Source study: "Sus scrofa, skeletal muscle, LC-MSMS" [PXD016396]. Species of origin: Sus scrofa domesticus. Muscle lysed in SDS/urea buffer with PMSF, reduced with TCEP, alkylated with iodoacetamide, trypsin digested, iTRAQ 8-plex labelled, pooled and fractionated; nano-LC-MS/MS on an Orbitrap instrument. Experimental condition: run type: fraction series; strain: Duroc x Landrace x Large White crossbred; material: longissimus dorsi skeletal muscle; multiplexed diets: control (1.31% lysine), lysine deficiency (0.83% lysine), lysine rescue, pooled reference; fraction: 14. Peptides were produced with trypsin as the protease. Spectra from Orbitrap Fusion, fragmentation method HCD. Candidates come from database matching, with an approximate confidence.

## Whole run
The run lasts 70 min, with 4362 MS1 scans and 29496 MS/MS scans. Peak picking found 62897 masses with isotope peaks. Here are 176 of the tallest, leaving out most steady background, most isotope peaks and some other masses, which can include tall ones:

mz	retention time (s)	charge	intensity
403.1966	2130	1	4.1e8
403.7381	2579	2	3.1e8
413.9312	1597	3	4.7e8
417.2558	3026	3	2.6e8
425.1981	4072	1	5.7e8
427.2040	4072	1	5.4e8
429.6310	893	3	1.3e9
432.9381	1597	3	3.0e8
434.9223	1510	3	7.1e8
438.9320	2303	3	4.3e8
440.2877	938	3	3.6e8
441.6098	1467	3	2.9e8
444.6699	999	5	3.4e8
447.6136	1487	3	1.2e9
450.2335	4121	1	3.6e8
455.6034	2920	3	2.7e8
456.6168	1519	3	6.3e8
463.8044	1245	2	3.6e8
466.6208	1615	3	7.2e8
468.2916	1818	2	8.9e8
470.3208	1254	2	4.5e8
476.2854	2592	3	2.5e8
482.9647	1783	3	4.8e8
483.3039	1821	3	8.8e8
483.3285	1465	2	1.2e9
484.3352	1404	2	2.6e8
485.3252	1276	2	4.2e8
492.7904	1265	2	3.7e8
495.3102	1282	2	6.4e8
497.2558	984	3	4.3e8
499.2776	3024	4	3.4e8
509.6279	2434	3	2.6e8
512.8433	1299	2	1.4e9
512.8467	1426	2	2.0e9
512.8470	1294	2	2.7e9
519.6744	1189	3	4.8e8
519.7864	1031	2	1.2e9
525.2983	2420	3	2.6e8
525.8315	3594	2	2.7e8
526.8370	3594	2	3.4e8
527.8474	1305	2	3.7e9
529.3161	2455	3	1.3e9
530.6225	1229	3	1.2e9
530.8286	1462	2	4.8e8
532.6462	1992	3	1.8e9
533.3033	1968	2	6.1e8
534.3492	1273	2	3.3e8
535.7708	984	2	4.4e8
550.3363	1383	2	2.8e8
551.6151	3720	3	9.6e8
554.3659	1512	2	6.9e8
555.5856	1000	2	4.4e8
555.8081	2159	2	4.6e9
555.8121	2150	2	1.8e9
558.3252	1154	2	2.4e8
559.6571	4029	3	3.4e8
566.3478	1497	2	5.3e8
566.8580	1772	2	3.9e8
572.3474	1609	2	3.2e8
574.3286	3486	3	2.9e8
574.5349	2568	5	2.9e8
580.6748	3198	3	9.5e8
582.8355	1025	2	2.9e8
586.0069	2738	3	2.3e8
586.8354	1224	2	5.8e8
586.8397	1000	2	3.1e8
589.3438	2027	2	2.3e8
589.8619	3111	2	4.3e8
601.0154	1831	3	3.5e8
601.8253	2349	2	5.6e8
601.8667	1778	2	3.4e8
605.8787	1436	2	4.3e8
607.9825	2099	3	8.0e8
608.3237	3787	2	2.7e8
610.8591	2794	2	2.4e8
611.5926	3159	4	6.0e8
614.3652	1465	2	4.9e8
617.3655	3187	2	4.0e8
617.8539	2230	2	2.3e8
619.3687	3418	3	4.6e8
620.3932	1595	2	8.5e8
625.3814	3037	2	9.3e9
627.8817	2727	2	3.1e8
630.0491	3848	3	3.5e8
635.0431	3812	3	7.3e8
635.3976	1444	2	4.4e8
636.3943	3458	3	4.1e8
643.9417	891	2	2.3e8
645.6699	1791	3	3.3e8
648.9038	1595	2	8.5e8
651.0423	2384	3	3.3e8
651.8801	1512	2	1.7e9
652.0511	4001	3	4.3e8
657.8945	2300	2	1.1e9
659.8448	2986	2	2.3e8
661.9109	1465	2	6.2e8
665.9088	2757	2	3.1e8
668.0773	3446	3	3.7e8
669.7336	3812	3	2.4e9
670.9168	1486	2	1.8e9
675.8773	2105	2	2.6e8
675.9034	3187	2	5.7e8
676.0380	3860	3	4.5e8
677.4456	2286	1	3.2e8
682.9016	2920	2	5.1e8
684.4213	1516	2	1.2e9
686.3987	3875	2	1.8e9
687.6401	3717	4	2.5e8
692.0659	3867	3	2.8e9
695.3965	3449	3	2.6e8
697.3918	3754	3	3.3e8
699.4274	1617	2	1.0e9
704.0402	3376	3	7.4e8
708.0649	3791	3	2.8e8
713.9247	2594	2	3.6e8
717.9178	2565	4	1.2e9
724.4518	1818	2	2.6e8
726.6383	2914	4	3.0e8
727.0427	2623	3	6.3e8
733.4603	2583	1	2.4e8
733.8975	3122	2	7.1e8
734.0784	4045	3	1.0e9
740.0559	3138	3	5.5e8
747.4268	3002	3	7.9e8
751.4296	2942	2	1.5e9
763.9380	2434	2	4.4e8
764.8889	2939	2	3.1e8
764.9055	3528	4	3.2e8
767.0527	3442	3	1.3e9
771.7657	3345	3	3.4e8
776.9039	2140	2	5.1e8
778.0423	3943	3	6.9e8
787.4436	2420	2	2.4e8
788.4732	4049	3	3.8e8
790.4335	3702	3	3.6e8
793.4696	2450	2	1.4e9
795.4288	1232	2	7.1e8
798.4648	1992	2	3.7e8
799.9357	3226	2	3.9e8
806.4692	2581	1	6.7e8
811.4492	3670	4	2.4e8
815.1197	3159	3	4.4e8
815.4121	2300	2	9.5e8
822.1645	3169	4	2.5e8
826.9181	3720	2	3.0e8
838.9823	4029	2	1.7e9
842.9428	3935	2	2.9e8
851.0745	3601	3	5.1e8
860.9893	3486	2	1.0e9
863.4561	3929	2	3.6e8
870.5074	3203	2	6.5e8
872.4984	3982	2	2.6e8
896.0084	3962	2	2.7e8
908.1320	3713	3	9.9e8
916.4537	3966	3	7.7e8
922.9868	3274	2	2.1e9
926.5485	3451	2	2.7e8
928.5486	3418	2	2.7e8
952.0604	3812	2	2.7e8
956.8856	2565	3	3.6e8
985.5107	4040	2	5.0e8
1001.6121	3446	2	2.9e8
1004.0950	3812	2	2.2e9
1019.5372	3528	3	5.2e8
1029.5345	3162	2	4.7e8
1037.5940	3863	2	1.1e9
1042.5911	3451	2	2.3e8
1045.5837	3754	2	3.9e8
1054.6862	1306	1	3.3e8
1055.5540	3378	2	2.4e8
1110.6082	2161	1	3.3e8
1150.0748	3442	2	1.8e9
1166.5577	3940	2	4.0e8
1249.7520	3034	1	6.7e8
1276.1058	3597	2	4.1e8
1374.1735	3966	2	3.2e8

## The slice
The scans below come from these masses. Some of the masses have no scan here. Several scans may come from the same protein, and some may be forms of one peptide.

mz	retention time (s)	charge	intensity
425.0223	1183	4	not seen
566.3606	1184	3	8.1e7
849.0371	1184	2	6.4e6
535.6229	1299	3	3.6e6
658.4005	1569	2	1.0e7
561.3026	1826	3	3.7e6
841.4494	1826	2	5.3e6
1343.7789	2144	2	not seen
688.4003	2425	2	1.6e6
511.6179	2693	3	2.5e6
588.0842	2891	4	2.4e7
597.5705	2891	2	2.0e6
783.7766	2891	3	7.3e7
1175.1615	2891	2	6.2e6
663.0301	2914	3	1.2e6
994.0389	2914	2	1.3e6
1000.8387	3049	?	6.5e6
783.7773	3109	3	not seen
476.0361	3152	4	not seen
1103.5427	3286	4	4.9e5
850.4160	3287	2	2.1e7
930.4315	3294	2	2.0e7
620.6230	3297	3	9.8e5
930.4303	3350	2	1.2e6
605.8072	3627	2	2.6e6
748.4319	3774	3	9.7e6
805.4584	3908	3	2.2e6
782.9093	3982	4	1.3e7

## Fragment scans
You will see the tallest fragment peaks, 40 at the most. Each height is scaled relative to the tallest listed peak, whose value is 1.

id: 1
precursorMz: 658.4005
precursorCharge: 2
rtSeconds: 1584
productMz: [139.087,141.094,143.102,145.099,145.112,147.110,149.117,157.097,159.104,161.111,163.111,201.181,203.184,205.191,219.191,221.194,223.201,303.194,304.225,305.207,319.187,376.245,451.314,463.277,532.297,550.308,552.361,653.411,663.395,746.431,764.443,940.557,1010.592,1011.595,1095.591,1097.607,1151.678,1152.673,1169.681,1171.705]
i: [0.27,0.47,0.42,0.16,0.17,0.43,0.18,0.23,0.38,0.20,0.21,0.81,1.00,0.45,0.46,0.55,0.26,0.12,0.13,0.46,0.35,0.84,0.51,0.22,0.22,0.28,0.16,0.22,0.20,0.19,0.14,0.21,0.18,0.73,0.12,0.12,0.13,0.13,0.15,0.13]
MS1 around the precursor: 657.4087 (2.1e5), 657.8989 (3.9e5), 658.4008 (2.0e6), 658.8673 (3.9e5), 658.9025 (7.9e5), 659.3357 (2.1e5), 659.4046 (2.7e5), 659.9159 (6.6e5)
Hits:
1. [iTRAQ8plex]-ASSLTTK[iTRAQ8plex] [99%]
Peak labels:
451.314  y1 +K[iTRAQ8plex]
552.361  y2 +T
653.411  y3 +T
940.557  y6 +SSL
376.245  b1 +[iTRAQ8plex]-A
463.277  b2 +S
550.308  b3 +S
663.395  b4 +L
764.443  b5 +T
532.297  b3-H2O
746.431  b5-H2O

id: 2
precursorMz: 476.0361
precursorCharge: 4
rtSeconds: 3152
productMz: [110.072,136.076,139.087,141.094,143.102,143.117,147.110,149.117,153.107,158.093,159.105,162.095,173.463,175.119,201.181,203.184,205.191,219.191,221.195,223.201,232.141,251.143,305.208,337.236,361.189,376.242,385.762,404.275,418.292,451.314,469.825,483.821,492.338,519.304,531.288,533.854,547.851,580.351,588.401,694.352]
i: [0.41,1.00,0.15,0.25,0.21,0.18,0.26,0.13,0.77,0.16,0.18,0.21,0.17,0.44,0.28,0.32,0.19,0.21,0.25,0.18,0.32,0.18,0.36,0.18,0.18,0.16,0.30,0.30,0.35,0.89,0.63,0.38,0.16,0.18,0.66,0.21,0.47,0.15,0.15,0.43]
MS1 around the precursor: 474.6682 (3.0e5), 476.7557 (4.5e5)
Hits:
1. [iTRAQ8plex]-LVRPPVQIYGIEGR [99%]
Peak labels:
175.119  y1 +R
232.141  y2 +G
361.189  y3 +E
531.288  y5 +GI
694.352  y6 +Y
418.292  b1 +[iTRAQ8plex]-L
337.236  b3++ +VR
385.762  b4++ +P
483.821  b6++ +PV
547.851  b7++ +Q
158.093  y1-NH3
136.076  imm. Y

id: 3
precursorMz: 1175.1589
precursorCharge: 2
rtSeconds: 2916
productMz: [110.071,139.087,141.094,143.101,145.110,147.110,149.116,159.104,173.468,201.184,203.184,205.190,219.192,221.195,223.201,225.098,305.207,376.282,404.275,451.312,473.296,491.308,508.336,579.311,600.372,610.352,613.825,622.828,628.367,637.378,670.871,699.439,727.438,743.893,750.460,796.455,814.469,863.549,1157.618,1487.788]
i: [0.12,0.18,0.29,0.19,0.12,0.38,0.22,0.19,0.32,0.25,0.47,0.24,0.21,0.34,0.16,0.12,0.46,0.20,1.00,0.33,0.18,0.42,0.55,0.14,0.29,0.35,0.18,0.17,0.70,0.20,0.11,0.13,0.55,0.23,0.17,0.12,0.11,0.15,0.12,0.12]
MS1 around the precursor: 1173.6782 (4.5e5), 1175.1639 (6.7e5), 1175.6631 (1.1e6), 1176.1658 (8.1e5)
Hits:
1. [iTRAQ8plex]-VSHVSTGGGASLELLEGK[iTRAQ8plex] [99%]
Peak labels:
451.312  y1 +K[iTRAQ8plex]
508.336  y2 +G
637.378  y3 +E
750.460  y4 +L
863.549  y5 +L
404.275  b1 +[iTRAQ8plex]-V
491.308  b2 +S
628.367  b3 +H
727.438  b4 +V
814.469  b5 +S
1157.618  b10
579.311  b10++
622.828  b11++ +S
743.893  b13++ +LE
473.296  b2-H2O
610.352  b3-H2O
796.455  b5-H2O
613.825  b11-H2O++
376.282  a1
600.372  a3
699.439  a4
225.098  int. SH
110.071  imm. H

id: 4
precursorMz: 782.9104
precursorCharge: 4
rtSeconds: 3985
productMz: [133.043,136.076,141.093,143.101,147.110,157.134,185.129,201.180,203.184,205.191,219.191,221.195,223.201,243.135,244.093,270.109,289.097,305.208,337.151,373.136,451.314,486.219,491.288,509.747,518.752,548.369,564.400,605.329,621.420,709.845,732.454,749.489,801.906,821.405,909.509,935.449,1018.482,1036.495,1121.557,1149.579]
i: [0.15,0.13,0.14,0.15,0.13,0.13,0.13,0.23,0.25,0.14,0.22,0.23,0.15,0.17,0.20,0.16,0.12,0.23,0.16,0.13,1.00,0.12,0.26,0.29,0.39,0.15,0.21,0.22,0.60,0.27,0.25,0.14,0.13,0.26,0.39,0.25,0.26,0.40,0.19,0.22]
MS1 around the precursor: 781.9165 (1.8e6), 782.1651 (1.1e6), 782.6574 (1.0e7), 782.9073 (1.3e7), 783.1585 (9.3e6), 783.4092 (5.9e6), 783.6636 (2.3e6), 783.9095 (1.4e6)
Hits:
1. [iTRAQ8plex]-WNTDNTLGTEIAIEDQIC[Carbamidomethyl]QGLK[iTRAQ8plex] selected as M+1 [98%]
Peak labels:
451.314  y1 +K[iTRAQ8plex]
564.400  y2 +L
621.420  y3 +G
909.509  y5 +C[Carbamidomethyl]Q
491.288  b1 +[iTRAQ8plex]-W
605.329  b2 +N
821.405  b4 +TD
935.449  b5 +N
1036.495  b6 +T
1149.579  b7 +L
732.454  y4-NH3
1018.482  b6-H2O
157.134  int. IA-CO
185.129  int. IA
243.135  int. EI
244.093  int. DQ
289.097  int. C[Carbamidomethyl]Q
373.136  int. EDQ
486.219  int. IEDQ
133.043  imm. C(cam)

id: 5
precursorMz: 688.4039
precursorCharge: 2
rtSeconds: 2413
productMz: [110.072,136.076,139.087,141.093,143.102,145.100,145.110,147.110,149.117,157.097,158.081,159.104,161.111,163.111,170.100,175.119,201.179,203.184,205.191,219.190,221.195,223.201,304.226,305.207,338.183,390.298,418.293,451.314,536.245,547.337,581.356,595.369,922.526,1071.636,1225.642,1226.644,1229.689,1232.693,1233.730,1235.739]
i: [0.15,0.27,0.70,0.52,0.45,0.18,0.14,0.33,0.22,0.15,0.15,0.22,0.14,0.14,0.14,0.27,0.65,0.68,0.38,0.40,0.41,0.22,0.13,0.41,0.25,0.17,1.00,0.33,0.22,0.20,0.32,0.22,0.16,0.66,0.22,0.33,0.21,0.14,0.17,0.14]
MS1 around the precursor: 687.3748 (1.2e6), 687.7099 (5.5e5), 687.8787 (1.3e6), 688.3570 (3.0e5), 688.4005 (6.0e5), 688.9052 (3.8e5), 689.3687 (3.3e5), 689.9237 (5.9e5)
Hits:
1. [iTRAQ8plex]-IESFGSK[iTRAQ8plex] [50%]
2. something else [50%]
Peak labels:
451.314  y1 +K[iTRAQ8plex]
595.369  y3 +GS
418.293  b1 +[iTRAQ8plex]-I
547.337  b2 +E
390.298  a1

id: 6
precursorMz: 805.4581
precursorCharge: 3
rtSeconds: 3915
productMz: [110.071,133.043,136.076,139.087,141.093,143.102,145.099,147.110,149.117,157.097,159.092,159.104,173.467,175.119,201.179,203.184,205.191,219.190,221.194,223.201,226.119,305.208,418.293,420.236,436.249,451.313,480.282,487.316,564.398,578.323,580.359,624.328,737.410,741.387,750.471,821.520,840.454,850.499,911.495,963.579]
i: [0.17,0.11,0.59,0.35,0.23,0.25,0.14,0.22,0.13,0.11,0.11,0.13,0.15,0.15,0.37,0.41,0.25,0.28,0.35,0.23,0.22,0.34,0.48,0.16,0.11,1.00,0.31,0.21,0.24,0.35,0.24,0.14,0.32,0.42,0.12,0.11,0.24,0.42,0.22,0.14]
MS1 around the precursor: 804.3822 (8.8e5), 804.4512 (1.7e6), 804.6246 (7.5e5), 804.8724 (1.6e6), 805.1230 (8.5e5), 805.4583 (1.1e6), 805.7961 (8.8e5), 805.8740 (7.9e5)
Hits:
1. [iTRAQ8plex]-MSTLLINQPQYAWLK[iTRAQ8plex] [99%]
Peak labels:
451.313  y1 +K[iTRAQ8plex]
564.398  y2 +L
750.471  y3 +W
821.520  y4 +A
436.249  b1 +[iTRAQ8plex]-M
624.328  b3 +ST
737.410  b4 +L
850.499  b5 +L
963.579  b6 +I
136.076  imm. Y
159.092  imm. W
305.208  cleaved tag

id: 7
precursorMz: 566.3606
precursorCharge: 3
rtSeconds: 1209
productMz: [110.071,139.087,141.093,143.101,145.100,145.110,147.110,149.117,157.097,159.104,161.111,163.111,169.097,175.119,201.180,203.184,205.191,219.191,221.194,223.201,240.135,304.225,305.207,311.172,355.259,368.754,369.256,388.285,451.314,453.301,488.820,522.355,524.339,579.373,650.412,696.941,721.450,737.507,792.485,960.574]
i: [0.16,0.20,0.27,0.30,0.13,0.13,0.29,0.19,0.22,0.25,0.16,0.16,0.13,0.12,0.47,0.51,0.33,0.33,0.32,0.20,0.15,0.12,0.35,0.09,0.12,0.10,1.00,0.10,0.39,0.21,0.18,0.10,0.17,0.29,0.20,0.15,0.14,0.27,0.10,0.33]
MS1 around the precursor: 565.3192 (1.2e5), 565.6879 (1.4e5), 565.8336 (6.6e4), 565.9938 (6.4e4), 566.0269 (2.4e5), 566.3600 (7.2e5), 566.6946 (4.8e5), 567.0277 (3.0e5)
Hits:
1. [iTRAQ8plex]-K[iTRAQ8plex]PAAAAGAK[iTRAQ8plex] [99%]
Peak labels:
451.314  y1 +K[iTRAQ8plex]
522.355  y2 +A
579.373  y3 +G
650.412  y4 +A
721.450  y5 +A
792.485  y6 +A
960.574  y8 +PA
737.507  b1 +[iTRAQ8plex]-K[iTRAQ8plex]
369.256  b1++
453.301  b3++ +PA
488.820  b4++ +A
524.339  b5++ +A
240.135  int. PAA
311.172  int. PAAA

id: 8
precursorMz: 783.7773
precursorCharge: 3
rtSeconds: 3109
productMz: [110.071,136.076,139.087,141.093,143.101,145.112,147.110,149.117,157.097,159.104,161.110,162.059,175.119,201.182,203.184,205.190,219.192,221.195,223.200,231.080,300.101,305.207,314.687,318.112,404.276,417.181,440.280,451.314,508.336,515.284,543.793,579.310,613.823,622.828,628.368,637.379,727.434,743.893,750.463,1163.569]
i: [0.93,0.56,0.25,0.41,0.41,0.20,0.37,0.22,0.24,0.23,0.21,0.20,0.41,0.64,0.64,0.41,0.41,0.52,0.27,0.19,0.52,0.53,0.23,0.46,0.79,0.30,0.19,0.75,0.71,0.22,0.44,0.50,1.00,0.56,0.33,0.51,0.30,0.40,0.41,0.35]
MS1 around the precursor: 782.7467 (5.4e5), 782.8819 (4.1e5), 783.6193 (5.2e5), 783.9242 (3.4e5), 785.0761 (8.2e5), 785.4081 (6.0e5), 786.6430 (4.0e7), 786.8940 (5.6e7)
The same neutral mass as scan 3, in a different charge state, but 3 min later. Shared peaks include that scan's b4, b10++, b11++, b13++, y1, y2, y3 and y4.
Hits:
1. [iTRAQ8plex]-VSHVSTGGGASLELLEGK[iTRAQ8plex] [99%]
Peak labels:
451.314  y1 +K[iTRAQ8plex]
508.336  y2 +G
637.379  y3 +E
750.463  y4 +L
404.276  b1 +[iTRAQ8plex]-V
628.368  b3 +SH
314.687  b3++
727.434  b4 +V
515.284  b8++
543.793  b9++ +G
579.310  b10++ +A
622.828  b11++ +S
743.893  b13++ +LE
613.823  b11-H2O++
110.071  imm. H

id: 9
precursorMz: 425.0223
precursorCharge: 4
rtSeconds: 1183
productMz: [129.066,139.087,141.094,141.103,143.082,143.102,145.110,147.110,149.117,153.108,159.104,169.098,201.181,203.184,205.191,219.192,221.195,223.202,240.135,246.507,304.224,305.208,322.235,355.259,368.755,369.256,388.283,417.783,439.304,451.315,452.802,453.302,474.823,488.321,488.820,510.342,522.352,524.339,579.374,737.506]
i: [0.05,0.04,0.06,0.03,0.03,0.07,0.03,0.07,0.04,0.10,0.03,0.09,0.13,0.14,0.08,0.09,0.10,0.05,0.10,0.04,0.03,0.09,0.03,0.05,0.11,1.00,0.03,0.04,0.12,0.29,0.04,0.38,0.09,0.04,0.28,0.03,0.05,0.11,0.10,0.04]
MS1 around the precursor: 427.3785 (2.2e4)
Same neutral mass as scan 7, at another charge and at about the same time. Shared peaks include scan 7's b1, b1++, b3++, b4++, b5++, y1, y2 and y3.
Hits:
1. [iTRAQ8plex]-K[iTRAQ8plex]PAAAAGAK[iTRAQ8plex] [99%]
Peak labels:
451.315  y1 +K[iTRAQ8plex]
522.352  y2 +A
579.374  y3 +G
737.506  b1 +[iTRAQ8plex]-K[iTRAQ8plex]
369.256  b1++
417.783  b2++ +P
453.302  b3++ +A
488.820  b4++ +A
524.339  b5++ +A
129.066  int. AG
143.082  int. AA
169.098  int. PA
305.208  cleaved tag

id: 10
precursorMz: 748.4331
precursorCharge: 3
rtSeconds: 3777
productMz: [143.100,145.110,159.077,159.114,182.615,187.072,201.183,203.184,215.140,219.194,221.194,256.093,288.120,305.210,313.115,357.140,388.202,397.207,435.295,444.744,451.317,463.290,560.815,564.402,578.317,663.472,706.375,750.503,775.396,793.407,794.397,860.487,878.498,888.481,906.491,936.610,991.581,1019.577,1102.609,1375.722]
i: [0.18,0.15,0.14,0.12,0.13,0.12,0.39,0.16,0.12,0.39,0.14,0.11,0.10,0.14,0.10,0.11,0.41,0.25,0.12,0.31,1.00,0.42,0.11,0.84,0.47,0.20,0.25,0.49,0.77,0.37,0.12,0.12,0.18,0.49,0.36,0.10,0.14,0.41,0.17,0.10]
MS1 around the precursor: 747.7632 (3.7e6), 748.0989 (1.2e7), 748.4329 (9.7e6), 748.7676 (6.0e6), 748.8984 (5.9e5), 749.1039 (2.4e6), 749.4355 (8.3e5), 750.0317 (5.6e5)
Hits:
1. [iTRAQ8plex]-SILNSLSGEELETLK[iTRAQ8plex] selected as M+2 [30%]
2. [iTRAQ8plex]-AEAQRRLYGQNSIK[iTRAQ8plex] selected as M+1 [25%]
3. something else [45%]
Another sequence also explains some of the peaks.
Peak labels (first sequence):
451.317  y1 +K[iTRAQ8plex]
564.402  y2 +L
1019.577  y6-NH3
305.210  cleaved tag

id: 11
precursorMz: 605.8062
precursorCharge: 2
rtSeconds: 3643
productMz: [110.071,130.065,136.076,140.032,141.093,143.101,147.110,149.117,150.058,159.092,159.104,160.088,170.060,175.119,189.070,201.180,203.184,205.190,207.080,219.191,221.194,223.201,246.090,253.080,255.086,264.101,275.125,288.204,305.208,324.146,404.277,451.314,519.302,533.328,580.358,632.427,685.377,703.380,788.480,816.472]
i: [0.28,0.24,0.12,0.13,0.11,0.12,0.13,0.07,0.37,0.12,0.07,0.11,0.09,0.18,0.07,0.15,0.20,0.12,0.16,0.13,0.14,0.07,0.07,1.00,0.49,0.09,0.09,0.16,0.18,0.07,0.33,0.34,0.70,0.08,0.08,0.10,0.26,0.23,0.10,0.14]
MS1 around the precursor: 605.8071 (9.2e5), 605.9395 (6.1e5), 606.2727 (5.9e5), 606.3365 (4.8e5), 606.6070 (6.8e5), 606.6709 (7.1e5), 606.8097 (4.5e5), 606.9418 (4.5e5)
Hits:
1. [iTRAQ8plex]-VDPSIMGGM [99%]
Peak labels:
150.058  y1 +M
207.080  y2 +G
264.101  y3 +G
404.277  b1 +[iTRAQ8plex]-V
519.302  b2 +D
703.380  b4 +PS
816.472  b5 +I
189.070  y2-H2O
246.090  y3-H2O
685.377  b4-H2O
788.480  a5

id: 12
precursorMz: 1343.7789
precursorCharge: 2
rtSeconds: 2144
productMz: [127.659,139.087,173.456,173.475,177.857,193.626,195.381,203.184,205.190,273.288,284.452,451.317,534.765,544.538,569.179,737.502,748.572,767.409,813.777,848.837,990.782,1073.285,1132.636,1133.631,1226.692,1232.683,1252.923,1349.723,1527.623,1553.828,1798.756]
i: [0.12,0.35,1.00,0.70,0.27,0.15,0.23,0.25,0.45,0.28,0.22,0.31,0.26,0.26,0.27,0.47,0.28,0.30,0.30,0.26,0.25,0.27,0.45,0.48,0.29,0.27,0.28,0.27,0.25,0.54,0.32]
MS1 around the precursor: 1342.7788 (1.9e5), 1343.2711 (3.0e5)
Hits: unidentified

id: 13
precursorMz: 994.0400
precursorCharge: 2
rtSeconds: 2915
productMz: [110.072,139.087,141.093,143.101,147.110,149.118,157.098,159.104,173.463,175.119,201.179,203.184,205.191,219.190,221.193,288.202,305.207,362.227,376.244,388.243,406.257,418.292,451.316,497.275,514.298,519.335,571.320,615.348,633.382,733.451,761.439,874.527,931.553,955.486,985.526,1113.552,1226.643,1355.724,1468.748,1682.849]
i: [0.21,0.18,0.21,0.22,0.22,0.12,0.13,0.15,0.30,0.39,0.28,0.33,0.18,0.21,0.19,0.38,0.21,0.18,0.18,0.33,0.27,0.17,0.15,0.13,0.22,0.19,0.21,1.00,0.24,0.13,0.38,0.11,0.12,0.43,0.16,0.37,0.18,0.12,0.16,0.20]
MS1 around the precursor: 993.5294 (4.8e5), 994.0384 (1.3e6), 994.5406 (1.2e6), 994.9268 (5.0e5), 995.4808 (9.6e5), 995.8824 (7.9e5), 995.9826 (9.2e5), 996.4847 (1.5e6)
Hits:
1. [iTRAQ8plex]-TLNQLGTPQDTPELR [99%]
Peak labels:
175.119  y1 +R
288.202  y2 +L
514.298  y4 +PE
615.348  y5 +T
955.486  y8 +PQD
1113.552  y10 +GT
1226.643  y11 +L
1468.748  y13 +NQ
406.257  b1 +[iTRAQ8plex]-T
519.335  b2 +L
633.382  b3 +N
761.439  b4 +Q
874.527  b5 +L
931.553  b6 +G
497.275  y4-NH3
1355.724  b10-NH3
1682.849  b13-NH3
733.451  a4
985.526  parent-NH3++

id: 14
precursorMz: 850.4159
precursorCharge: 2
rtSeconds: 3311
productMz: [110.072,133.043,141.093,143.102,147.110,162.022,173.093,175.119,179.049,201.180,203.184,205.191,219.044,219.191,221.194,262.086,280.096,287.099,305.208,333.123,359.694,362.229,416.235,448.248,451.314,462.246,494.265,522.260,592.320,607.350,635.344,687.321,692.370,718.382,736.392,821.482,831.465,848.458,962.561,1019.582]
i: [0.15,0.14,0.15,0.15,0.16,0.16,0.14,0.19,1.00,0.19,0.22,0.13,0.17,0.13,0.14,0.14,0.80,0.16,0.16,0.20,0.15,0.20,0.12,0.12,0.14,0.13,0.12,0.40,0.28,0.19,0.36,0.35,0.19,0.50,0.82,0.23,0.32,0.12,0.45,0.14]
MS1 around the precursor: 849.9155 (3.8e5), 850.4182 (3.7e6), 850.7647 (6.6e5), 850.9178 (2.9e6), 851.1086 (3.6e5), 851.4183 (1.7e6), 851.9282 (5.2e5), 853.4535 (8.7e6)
Hits:
1. [iTRAQ8plex]-GC[Carbamidomethyl]ITIIGGGDTATC[Carbamidomethyl] [99%]
Peak labels:
179.049  y1 +C[Carbamidomethyl]
280.096  y2 +T
362.229  b1 +[iTRAQ8plex]-G
522.260  b2 +C[Carbamidomethyl]
635.344  b3 +I
736.392  b4 +T
962.561  b6 +II
1019.582  b7 +G
262.086  y2-H2O
333.123  y3-H2O
718.382  b4-H2O
831.465  b5-H2O
494.265  a2
607.350  a3
173.093  int. TA
287.099  int. GGGD
133.043  imm. C(cam)

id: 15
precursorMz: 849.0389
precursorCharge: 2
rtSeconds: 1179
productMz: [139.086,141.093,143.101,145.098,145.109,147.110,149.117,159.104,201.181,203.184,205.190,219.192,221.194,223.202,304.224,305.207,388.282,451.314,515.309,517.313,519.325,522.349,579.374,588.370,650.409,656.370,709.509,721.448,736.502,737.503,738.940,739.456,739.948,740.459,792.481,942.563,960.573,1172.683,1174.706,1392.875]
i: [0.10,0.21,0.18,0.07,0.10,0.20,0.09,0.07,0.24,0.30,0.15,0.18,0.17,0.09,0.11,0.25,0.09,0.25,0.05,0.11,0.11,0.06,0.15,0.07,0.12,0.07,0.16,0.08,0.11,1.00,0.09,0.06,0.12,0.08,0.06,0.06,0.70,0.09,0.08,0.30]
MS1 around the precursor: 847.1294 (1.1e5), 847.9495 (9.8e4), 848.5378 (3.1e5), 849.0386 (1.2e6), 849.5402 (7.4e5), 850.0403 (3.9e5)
Same neutral mass as scan 9, in a different charge state and at about the same time. Recurring here: scan 9's b1, y1, y2 and y3.
Hits:
1. [iTRAQ8plex]-K[iTRAQ8plex]PAAAAGAK[iTRAQ8plex] [99%]
Peak labels:
451.314  y1 +K[iTRAQ8plex]
522.349  y2 +A
579.374  y3 +G
650.409  y4 +A
721.448  y5 +A
792.481  y6 +A
960.573  y8 +PA
737.503  b1 +[iTRAQ8plex]-K[iTRAQ8plex]
588.370  b7++
709.509  a1

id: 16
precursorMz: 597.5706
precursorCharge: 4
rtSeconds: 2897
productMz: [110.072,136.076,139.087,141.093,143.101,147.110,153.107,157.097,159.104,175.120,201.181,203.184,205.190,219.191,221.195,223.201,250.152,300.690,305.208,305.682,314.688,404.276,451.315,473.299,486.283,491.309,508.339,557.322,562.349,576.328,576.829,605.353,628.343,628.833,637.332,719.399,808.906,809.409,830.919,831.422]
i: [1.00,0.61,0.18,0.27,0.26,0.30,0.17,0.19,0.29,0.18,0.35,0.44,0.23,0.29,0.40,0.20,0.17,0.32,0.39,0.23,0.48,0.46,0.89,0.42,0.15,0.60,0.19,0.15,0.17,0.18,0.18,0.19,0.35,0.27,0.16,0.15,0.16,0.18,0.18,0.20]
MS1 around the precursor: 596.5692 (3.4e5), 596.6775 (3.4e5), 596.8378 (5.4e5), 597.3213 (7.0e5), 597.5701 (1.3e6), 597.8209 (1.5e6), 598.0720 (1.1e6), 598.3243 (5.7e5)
Hits:
1. [iTRAQ8plex]-VSHVSTGGGASLELLEGK[iTRAQ8plex] plus a calcium ion in place of two protons (+37.947 Da), site not determined [40%]
2. something else [60%]
Peak labels:
451.315  y1 +K[iTRAQ8plex]
508.339  y2 +G
830.919  y14++
404.276  b1 +[iTRAQ8plex]-V
491.309  b2 +S
314.688  b3++ +H
473.299  b2-H2O
305.682  b3-H2O++
110.072  imm. H
305.208  cleaved tag
831.422  y14++ isotope

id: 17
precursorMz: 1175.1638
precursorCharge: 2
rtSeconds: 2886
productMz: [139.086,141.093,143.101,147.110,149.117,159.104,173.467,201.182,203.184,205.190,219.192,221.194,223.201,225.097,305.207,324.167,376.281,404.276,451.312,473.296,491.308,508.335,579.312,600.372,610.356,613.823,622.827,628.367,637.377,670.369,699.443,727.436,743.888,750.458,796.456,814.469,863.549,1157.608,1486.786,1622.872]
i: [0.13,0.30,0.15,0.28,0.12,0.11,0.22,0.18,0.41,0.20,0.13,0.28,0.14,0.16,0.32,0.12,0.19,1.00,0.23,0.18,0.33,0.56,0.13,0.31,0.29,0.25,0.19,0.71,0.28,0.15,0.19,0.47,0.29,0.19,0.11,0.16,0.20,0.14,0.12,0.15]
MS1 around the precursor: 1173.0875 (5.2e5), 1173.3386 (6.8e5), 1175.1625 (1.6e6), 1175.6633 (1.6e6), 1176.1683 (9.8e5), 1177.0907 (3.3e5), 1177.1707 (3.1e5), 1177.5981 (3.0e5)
Same neutral mass as scan 8, at another charge, but 4 min earlier. Shared peaks include scan 8's b4, b10++, b11++, b13++, y1, y2, y3 and y4.
Hits:
1. [iTRAQ8plex]-VSHVSTGGGASLELLEGK[iTRAQ8plex] [99%]
Peak labels:
451.312  y1 +K[iTRAQ8plex]
508.335  y2 +G
637.377  y3 +E
750.458  y4 +L
863.549  y5 +L
1622.872  y14
404.276  b1 +[iTRAQ8plex]-V
491.308  b2 +S
628.367  b3 +H
727.436  b4 +V
814.469  b5 +S
1157.608  b10
579.312  b10++
622.827  b11++ +S
1486.786  b13 +LE
743.888  b13++
473.296  b2-H2O
610.356  b3-H2O
796.456  b5-H2O
613.823  b11-H2O++
670.369  b12-H2O++
376.281  a1
600.372  a3
699.443  a4
225.097  int. SH
324.167  int. SHV

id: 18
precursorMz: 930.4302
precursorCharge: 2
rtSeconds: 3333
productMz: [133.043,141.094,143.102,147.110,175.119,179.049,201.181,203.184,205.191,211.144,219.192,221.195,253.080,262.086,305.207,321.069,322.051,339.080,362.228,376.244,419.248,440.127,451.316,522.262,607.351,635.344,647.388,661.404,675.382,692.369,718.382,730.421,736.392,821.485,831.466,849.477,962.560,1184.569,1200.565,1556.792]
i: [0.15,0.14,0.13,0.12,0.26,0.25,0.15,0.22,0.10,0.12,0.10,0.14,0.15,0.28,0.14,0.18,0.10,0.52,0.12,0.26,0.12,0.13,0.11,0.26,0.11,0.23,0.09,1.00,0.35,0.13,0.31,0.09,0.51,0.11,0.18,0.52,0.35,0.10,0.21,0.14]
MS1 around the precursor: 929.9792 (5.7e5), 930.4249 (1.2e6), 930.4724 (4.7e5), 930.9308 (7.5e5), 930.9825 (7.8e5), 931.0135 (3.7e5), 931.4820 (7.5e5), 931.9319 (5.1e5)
Compared with scan 14, the neutral mass is about 160.03 Da heavier. Recurring here: that scan's b1, b2, b3, b4, b6 and y1. Moved by the same mass: that scan's y2 to 440.127 (y3 here).
Hits:
1. [iTRAQ8plex]-GC[Carbamidomethyl]ITIIGGGDTATC[Carbamidomethyl]C[Carbamidomethyl] [99%]
Peak labels:
179.049  y1 +C[Carbamidomethyl]
339.080  y2 +C[Carbamidomethyl]
440.127  y3 +T
362.228  b1 +[iTRAQ8plex]-G
522.262  b2 +C[Carbamidomethyl]
635.344  b3 +I
736.392  b4 +T
849.477  b5 +I
962.560  b6 +I
321.069  y2-H2O
718.382  b4-H2O
831.466  b5-H2O
607.351  a3
821.485  a5
262.086  int. TC[Carbamidomethyl]
133.043  imm. C(cam)

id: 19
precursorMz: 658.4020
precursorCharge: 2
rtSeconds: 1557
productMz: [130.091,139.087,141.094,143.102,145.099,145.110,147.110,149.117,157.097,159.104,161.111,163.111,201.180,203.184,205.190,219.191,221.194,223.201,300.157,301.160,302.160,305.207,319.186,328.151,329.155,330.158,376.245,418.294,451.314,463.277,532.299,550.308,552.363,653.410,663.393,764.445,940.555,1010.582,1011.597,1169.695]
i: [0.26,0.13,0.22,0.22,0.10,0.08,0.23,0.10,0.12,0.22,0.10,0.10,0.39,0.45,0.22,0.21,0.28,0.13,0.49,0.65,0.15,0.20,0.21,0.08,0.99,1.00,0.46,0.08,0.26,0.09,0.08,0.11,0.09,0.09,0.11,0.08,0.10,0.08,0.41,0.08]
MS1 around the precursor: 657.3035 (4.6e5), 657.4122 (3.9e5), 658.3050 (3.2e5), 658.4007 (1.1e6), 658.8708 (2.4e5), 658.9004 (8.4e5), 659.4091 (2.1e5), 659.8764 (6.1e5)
Same precursor as scan 1 and at about the same time. Shared peaks include that scan's b2, b3, b4, b5, y1, y2, y3 and y6.
Hits:
1. [iTRAQ8plex]-ASSLTTK[iTRAQ8plex] [99%]
Peak labels:
451.314  y1 +K[iTRAQ8plex]
552.363  y2 +T
653.410  y3 +T
940.555  y6 +SSL
376.245  b1 +[iTRAQ8plex]-A
463.277  b2 +S
550.308  b3 +S
663.393  b4 +L
764.445  b5 +T
532.299  b3-H2O
305.207  cleaved tag

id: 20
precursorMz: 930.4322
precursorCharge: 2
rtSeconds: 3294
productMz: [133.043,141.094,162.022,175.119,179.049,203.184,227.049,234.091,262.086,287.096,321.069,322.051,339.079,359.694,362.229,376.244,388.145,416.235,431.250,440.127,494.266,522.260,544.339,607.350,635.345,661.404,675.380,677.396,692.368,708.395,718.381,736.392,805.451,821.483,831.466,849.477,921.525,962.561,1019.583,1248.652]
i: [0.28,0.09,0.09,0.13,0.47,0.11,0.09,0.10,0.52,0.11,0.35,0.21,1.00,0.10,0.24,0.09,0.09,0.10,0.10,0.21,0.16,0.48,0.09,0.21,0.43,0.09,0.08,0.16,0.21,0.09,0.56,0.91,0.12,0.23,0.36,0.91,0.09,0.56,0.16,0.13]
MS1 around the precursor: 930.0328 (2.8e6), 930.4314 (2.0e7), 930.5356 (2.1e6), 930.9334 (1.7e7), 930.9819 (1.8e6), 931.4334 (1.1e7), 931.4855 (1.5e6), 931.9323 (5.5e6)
The same precursor as scan 18. Recurring here: that scan's b2, b3, b4, b5, b6, y1, y2 and y3.
Hits:
1. [iTRAQ8plex]-GC[Carbamidomethyl]ITIIGGGDTATC[Carbamidomethyl]C[Carbamidomethyl] [99%]
Peak labels:
179.049  y1 +C[Carbamidomethyl]
339.079  y2 +C[Carbamidomethyl]
440.127  y3 +T
362.229  b1 +[iTRAQ8plex]-G
522.260  b2 +C[Carbamidomethyl]
635.345  b3 +I
736.392  b4 +T
849.477  b5 +I
962.561  b6 +I
1019.583  b7 +G
1248.652  b10 +GGD
321.069  y2-H2O
718.381  b4-H2O
831.466  b5-H2O
494.266  a2
607.350  a3
708.395  a4
821.483  a5
234.091  int. TC[Carbamidomethyl]-CO
262.086  int. TC[Carbamidomethyl]
287.096  int. GGGD
133.043  imm. C(cam)

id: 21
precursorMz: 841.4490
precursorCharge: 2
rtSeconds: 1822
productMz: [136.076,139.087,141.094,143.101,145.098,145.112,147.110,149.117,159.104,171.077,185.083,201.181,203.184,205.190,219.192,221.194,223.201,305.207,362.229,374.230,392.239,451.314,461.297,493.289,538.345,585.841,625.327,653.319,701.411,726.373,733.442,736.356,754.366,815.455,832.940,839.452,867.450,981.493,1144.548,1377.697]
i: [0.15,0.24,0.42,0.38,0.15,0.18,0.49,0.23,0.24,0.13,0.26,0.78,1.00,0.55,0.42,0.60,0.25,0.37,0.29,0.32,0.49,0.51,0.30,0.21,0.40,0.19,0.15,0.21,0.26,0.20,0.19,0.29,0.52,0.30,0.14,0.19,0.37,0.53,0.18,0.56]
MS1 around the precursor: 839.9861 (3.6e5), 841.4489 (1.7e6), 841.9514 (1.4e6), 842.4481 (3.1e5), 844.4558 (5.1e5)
Hits:
1. [iTRAQ8plex]-STC[Carbamidomethyl]TINYSK[iTRAQ8plex] [99%]
Peak labels:
451.314  y1 +K[iTRAQ8plex]
538.345  y2 +S
701.411  y3 +Y
815.455  y4 +N
392.239  b1 +[iTRAQ8plex]-S
493.289  b2 +T
653.319  b3 +C[Carbamidomethyl]
754.366  b4 +T
867.450  b5 +I
981.493  b6 +N
1144.548  b7 +Y
736.356  b4-H2O
625.327  a3
726.373  a4
839.452  a5
832.940  parent-NH3++
136.076  imm. Y

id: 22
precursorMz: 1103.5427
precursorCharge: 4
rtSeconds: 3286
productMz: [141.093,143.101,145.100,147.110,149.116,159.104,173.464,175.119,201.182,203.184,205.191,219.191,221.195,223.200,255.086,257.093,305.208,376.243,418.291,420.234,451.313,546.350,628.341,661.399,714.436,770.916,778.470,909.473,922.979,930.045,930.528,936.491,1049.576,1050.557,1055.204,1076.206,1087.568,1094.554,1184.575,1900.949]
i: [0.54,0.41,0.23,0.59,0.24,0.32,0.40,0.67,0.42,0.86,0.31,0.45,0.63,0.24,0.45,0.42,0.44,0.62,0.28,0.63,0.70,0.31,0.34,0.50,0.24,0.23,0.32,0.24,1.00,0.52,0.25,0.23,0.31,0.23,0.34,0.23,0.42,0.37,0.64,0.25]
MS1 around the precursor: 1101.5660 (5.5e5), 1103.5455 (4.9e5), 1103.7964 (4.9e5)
Hits: none found

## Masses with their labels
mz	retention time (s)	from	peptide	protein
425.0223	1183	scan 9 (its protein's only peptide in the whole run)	[iTRAQ8plex]-K[iTRAQ8plex]PAAAAGAK[iTRAQ8plex]	a variant or close relative of Histone H2B (A0A8D0P6Q3) (rests on one peptide)
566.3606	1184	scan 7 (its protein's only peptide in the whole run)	[iTRAQ8plex]-K[iTRAQ8plex]PAAAAGAK[iTRAQ8plex]	a variant or close relative of Histone H2B (A0A8D0P6Q3) (rests on one peptide)
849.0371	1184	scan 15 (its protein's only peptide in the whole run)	[iTRAQ8plex]-K[iTRAQ8plex]PAAAAGAK[iTRAQ8plex]	a variant or close relative of Histone H2B (A0A8D0P6Q3) (rests on one peptide)
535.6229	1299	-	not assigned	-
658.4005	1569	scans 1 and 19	[iTRAQ8plex]-ASSLTTK[iTRAQ8plex]	Cytochrome b-c1 complex subunit 2, mitochondrial (A0A480ZC83)
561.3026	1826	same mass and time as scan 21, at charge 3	[iTRAQ8plex]-STC[Carbamidomethyl]TINYSK[iTRAQ8plex]	Alpha-aminoadipic semialdehyde dehydrogenase (A0A481AQ46)
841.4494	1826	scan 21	[iTRAQ8plex]-STC[Carbamidomethyl]TINYSK[iTRAQ8plex]	Alpha-aminoadipic semialdehyde dehydrogenase (A0A481AQ46)
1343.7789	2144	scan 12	not assigned	-
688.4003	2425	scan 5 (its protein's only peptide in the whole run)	[iTRAQ8plex]-IESFGSK[iTRAQ8plex] (uncertain)	PPIF, if the peptide is right (rests on one peptide)
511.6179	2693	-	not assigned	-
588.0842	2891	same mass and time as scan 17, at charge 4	[iTRAQ8plex]-VSHVSTGGGASLELLEGK[iTRAQ8plex]	PGK1 (or a close relative)
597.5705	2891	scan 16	[iTRAQ8plex]-VSHVSTGGGASLELLEGK[iTRAQ8plex] and a calcium ion in place of two protons (+37.947 Da), position not fixed by the fragments (only a guess)	PGK1 (or a close relative), if the peptide is right
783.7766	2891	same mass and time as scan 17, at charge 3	[iTRAQ8plex]-VSHVSTGGGASLELLEGK[iTRAQ8plex]	PGK1 (or a close relative)
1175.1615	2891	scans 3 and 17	[iTRAQ8plex]-VSHVSTGGGASLELLEGK[iTRAQ8plex]	PGK1 (or a close relative)
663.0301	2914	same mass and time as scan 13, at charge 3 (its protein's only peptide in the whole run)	[iTRAQ8plex]-TLNQLGTPQDTPELR	STX7 (rests on one peptide)
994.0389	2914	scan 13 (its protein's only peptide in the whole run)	[iTRAQ8plex]-TLNQLGTPQDTPELR	STX7 (rests on one peptide)
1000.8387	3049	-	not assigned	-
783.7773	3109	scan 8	[iTRAQ8plex]-VSHVSTGGGASLELLEGK[iTRAQ8plex]	PGK1 (or a close relative)
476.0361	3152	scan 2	[iTRAQ8plex]-LVRPPVQIYGIEGR	ATP5PO
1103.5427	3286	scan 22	not assigned	-
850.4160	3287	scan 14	[iTRAQ8plex]-GC[Carbamidomethyl]ITIIGGGDTATC[Carbamidomethyl]	PGK1 (or a close relative)
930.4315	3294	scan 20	[iTRAQ8plex]-GC[Carbamidomethyl]ITIIGGGDTATC[Carbamidomethyl]C[Carbamidomethyl]	PGK1 (or a close relative)
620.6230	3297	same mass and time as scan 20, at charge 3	[iTRAQ8plex]-GC[Carbamidomethyl]ITIIGGGDTATC[Carbamidomethyl]C[Carbamidomethyl]	PGK1 (or a close relative)
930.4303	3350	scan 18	[iTRAQ8plex]-GC[Carbamidomethyl]ITIIGGGDTATC[Carbamidomethyl]C[Carbamidomethyl]	PGK1 (or a close relative)
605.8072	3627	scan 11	[iTRAQ8plex]-VDPSIMGGM	ATP5PO
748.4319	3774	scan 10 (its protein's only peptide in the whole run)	[iTRAQ8plex]-SILNSLSGEELETLK[iTRAQ8plex] selected as M+2 (only a guess)	FAM114A2, if the peptide is right (rests on one peptide)
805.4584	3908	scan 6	[iTRAQ8plex]-MSTLLINQPQYAWLK[iTRAQ8plex]	Alpha-aminoadipic semialdehyde dehydrogenase (A0A481AQ46)
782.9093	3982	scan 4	[iTRAQ8plex]-WNTDNTLGTEIAIEDQIC[Carbamidomethyl]QGLK[iTRAQ8plex] selected as M+1	VDAC2

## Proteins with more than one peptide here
- Scans 2 and 11: 2 peptides of ATP synthase peripheral stalk subunit OSCP, mitochondrial (ATP5PO, Q2EN81). These scans cover residues 27-40 and 177-185 of its 213 residues.
- Scans 3, 8, 14, 17, 18 and 20: 3 peptides of Phosphoglycerate kinase 1 (PGK1, Q7SIB7). These scans cover residues 366-380 and 389-406 of its 417 residues. Each could also come from a close relative. Scan 16 may belong here too.
- Scans 6 and 21: 2 peptides of Alpha-aminoadipic semialdehyde dehydrogenase (A0A481AQ46). These scans cover residues 47-61 and 538-546 of its 557 residues.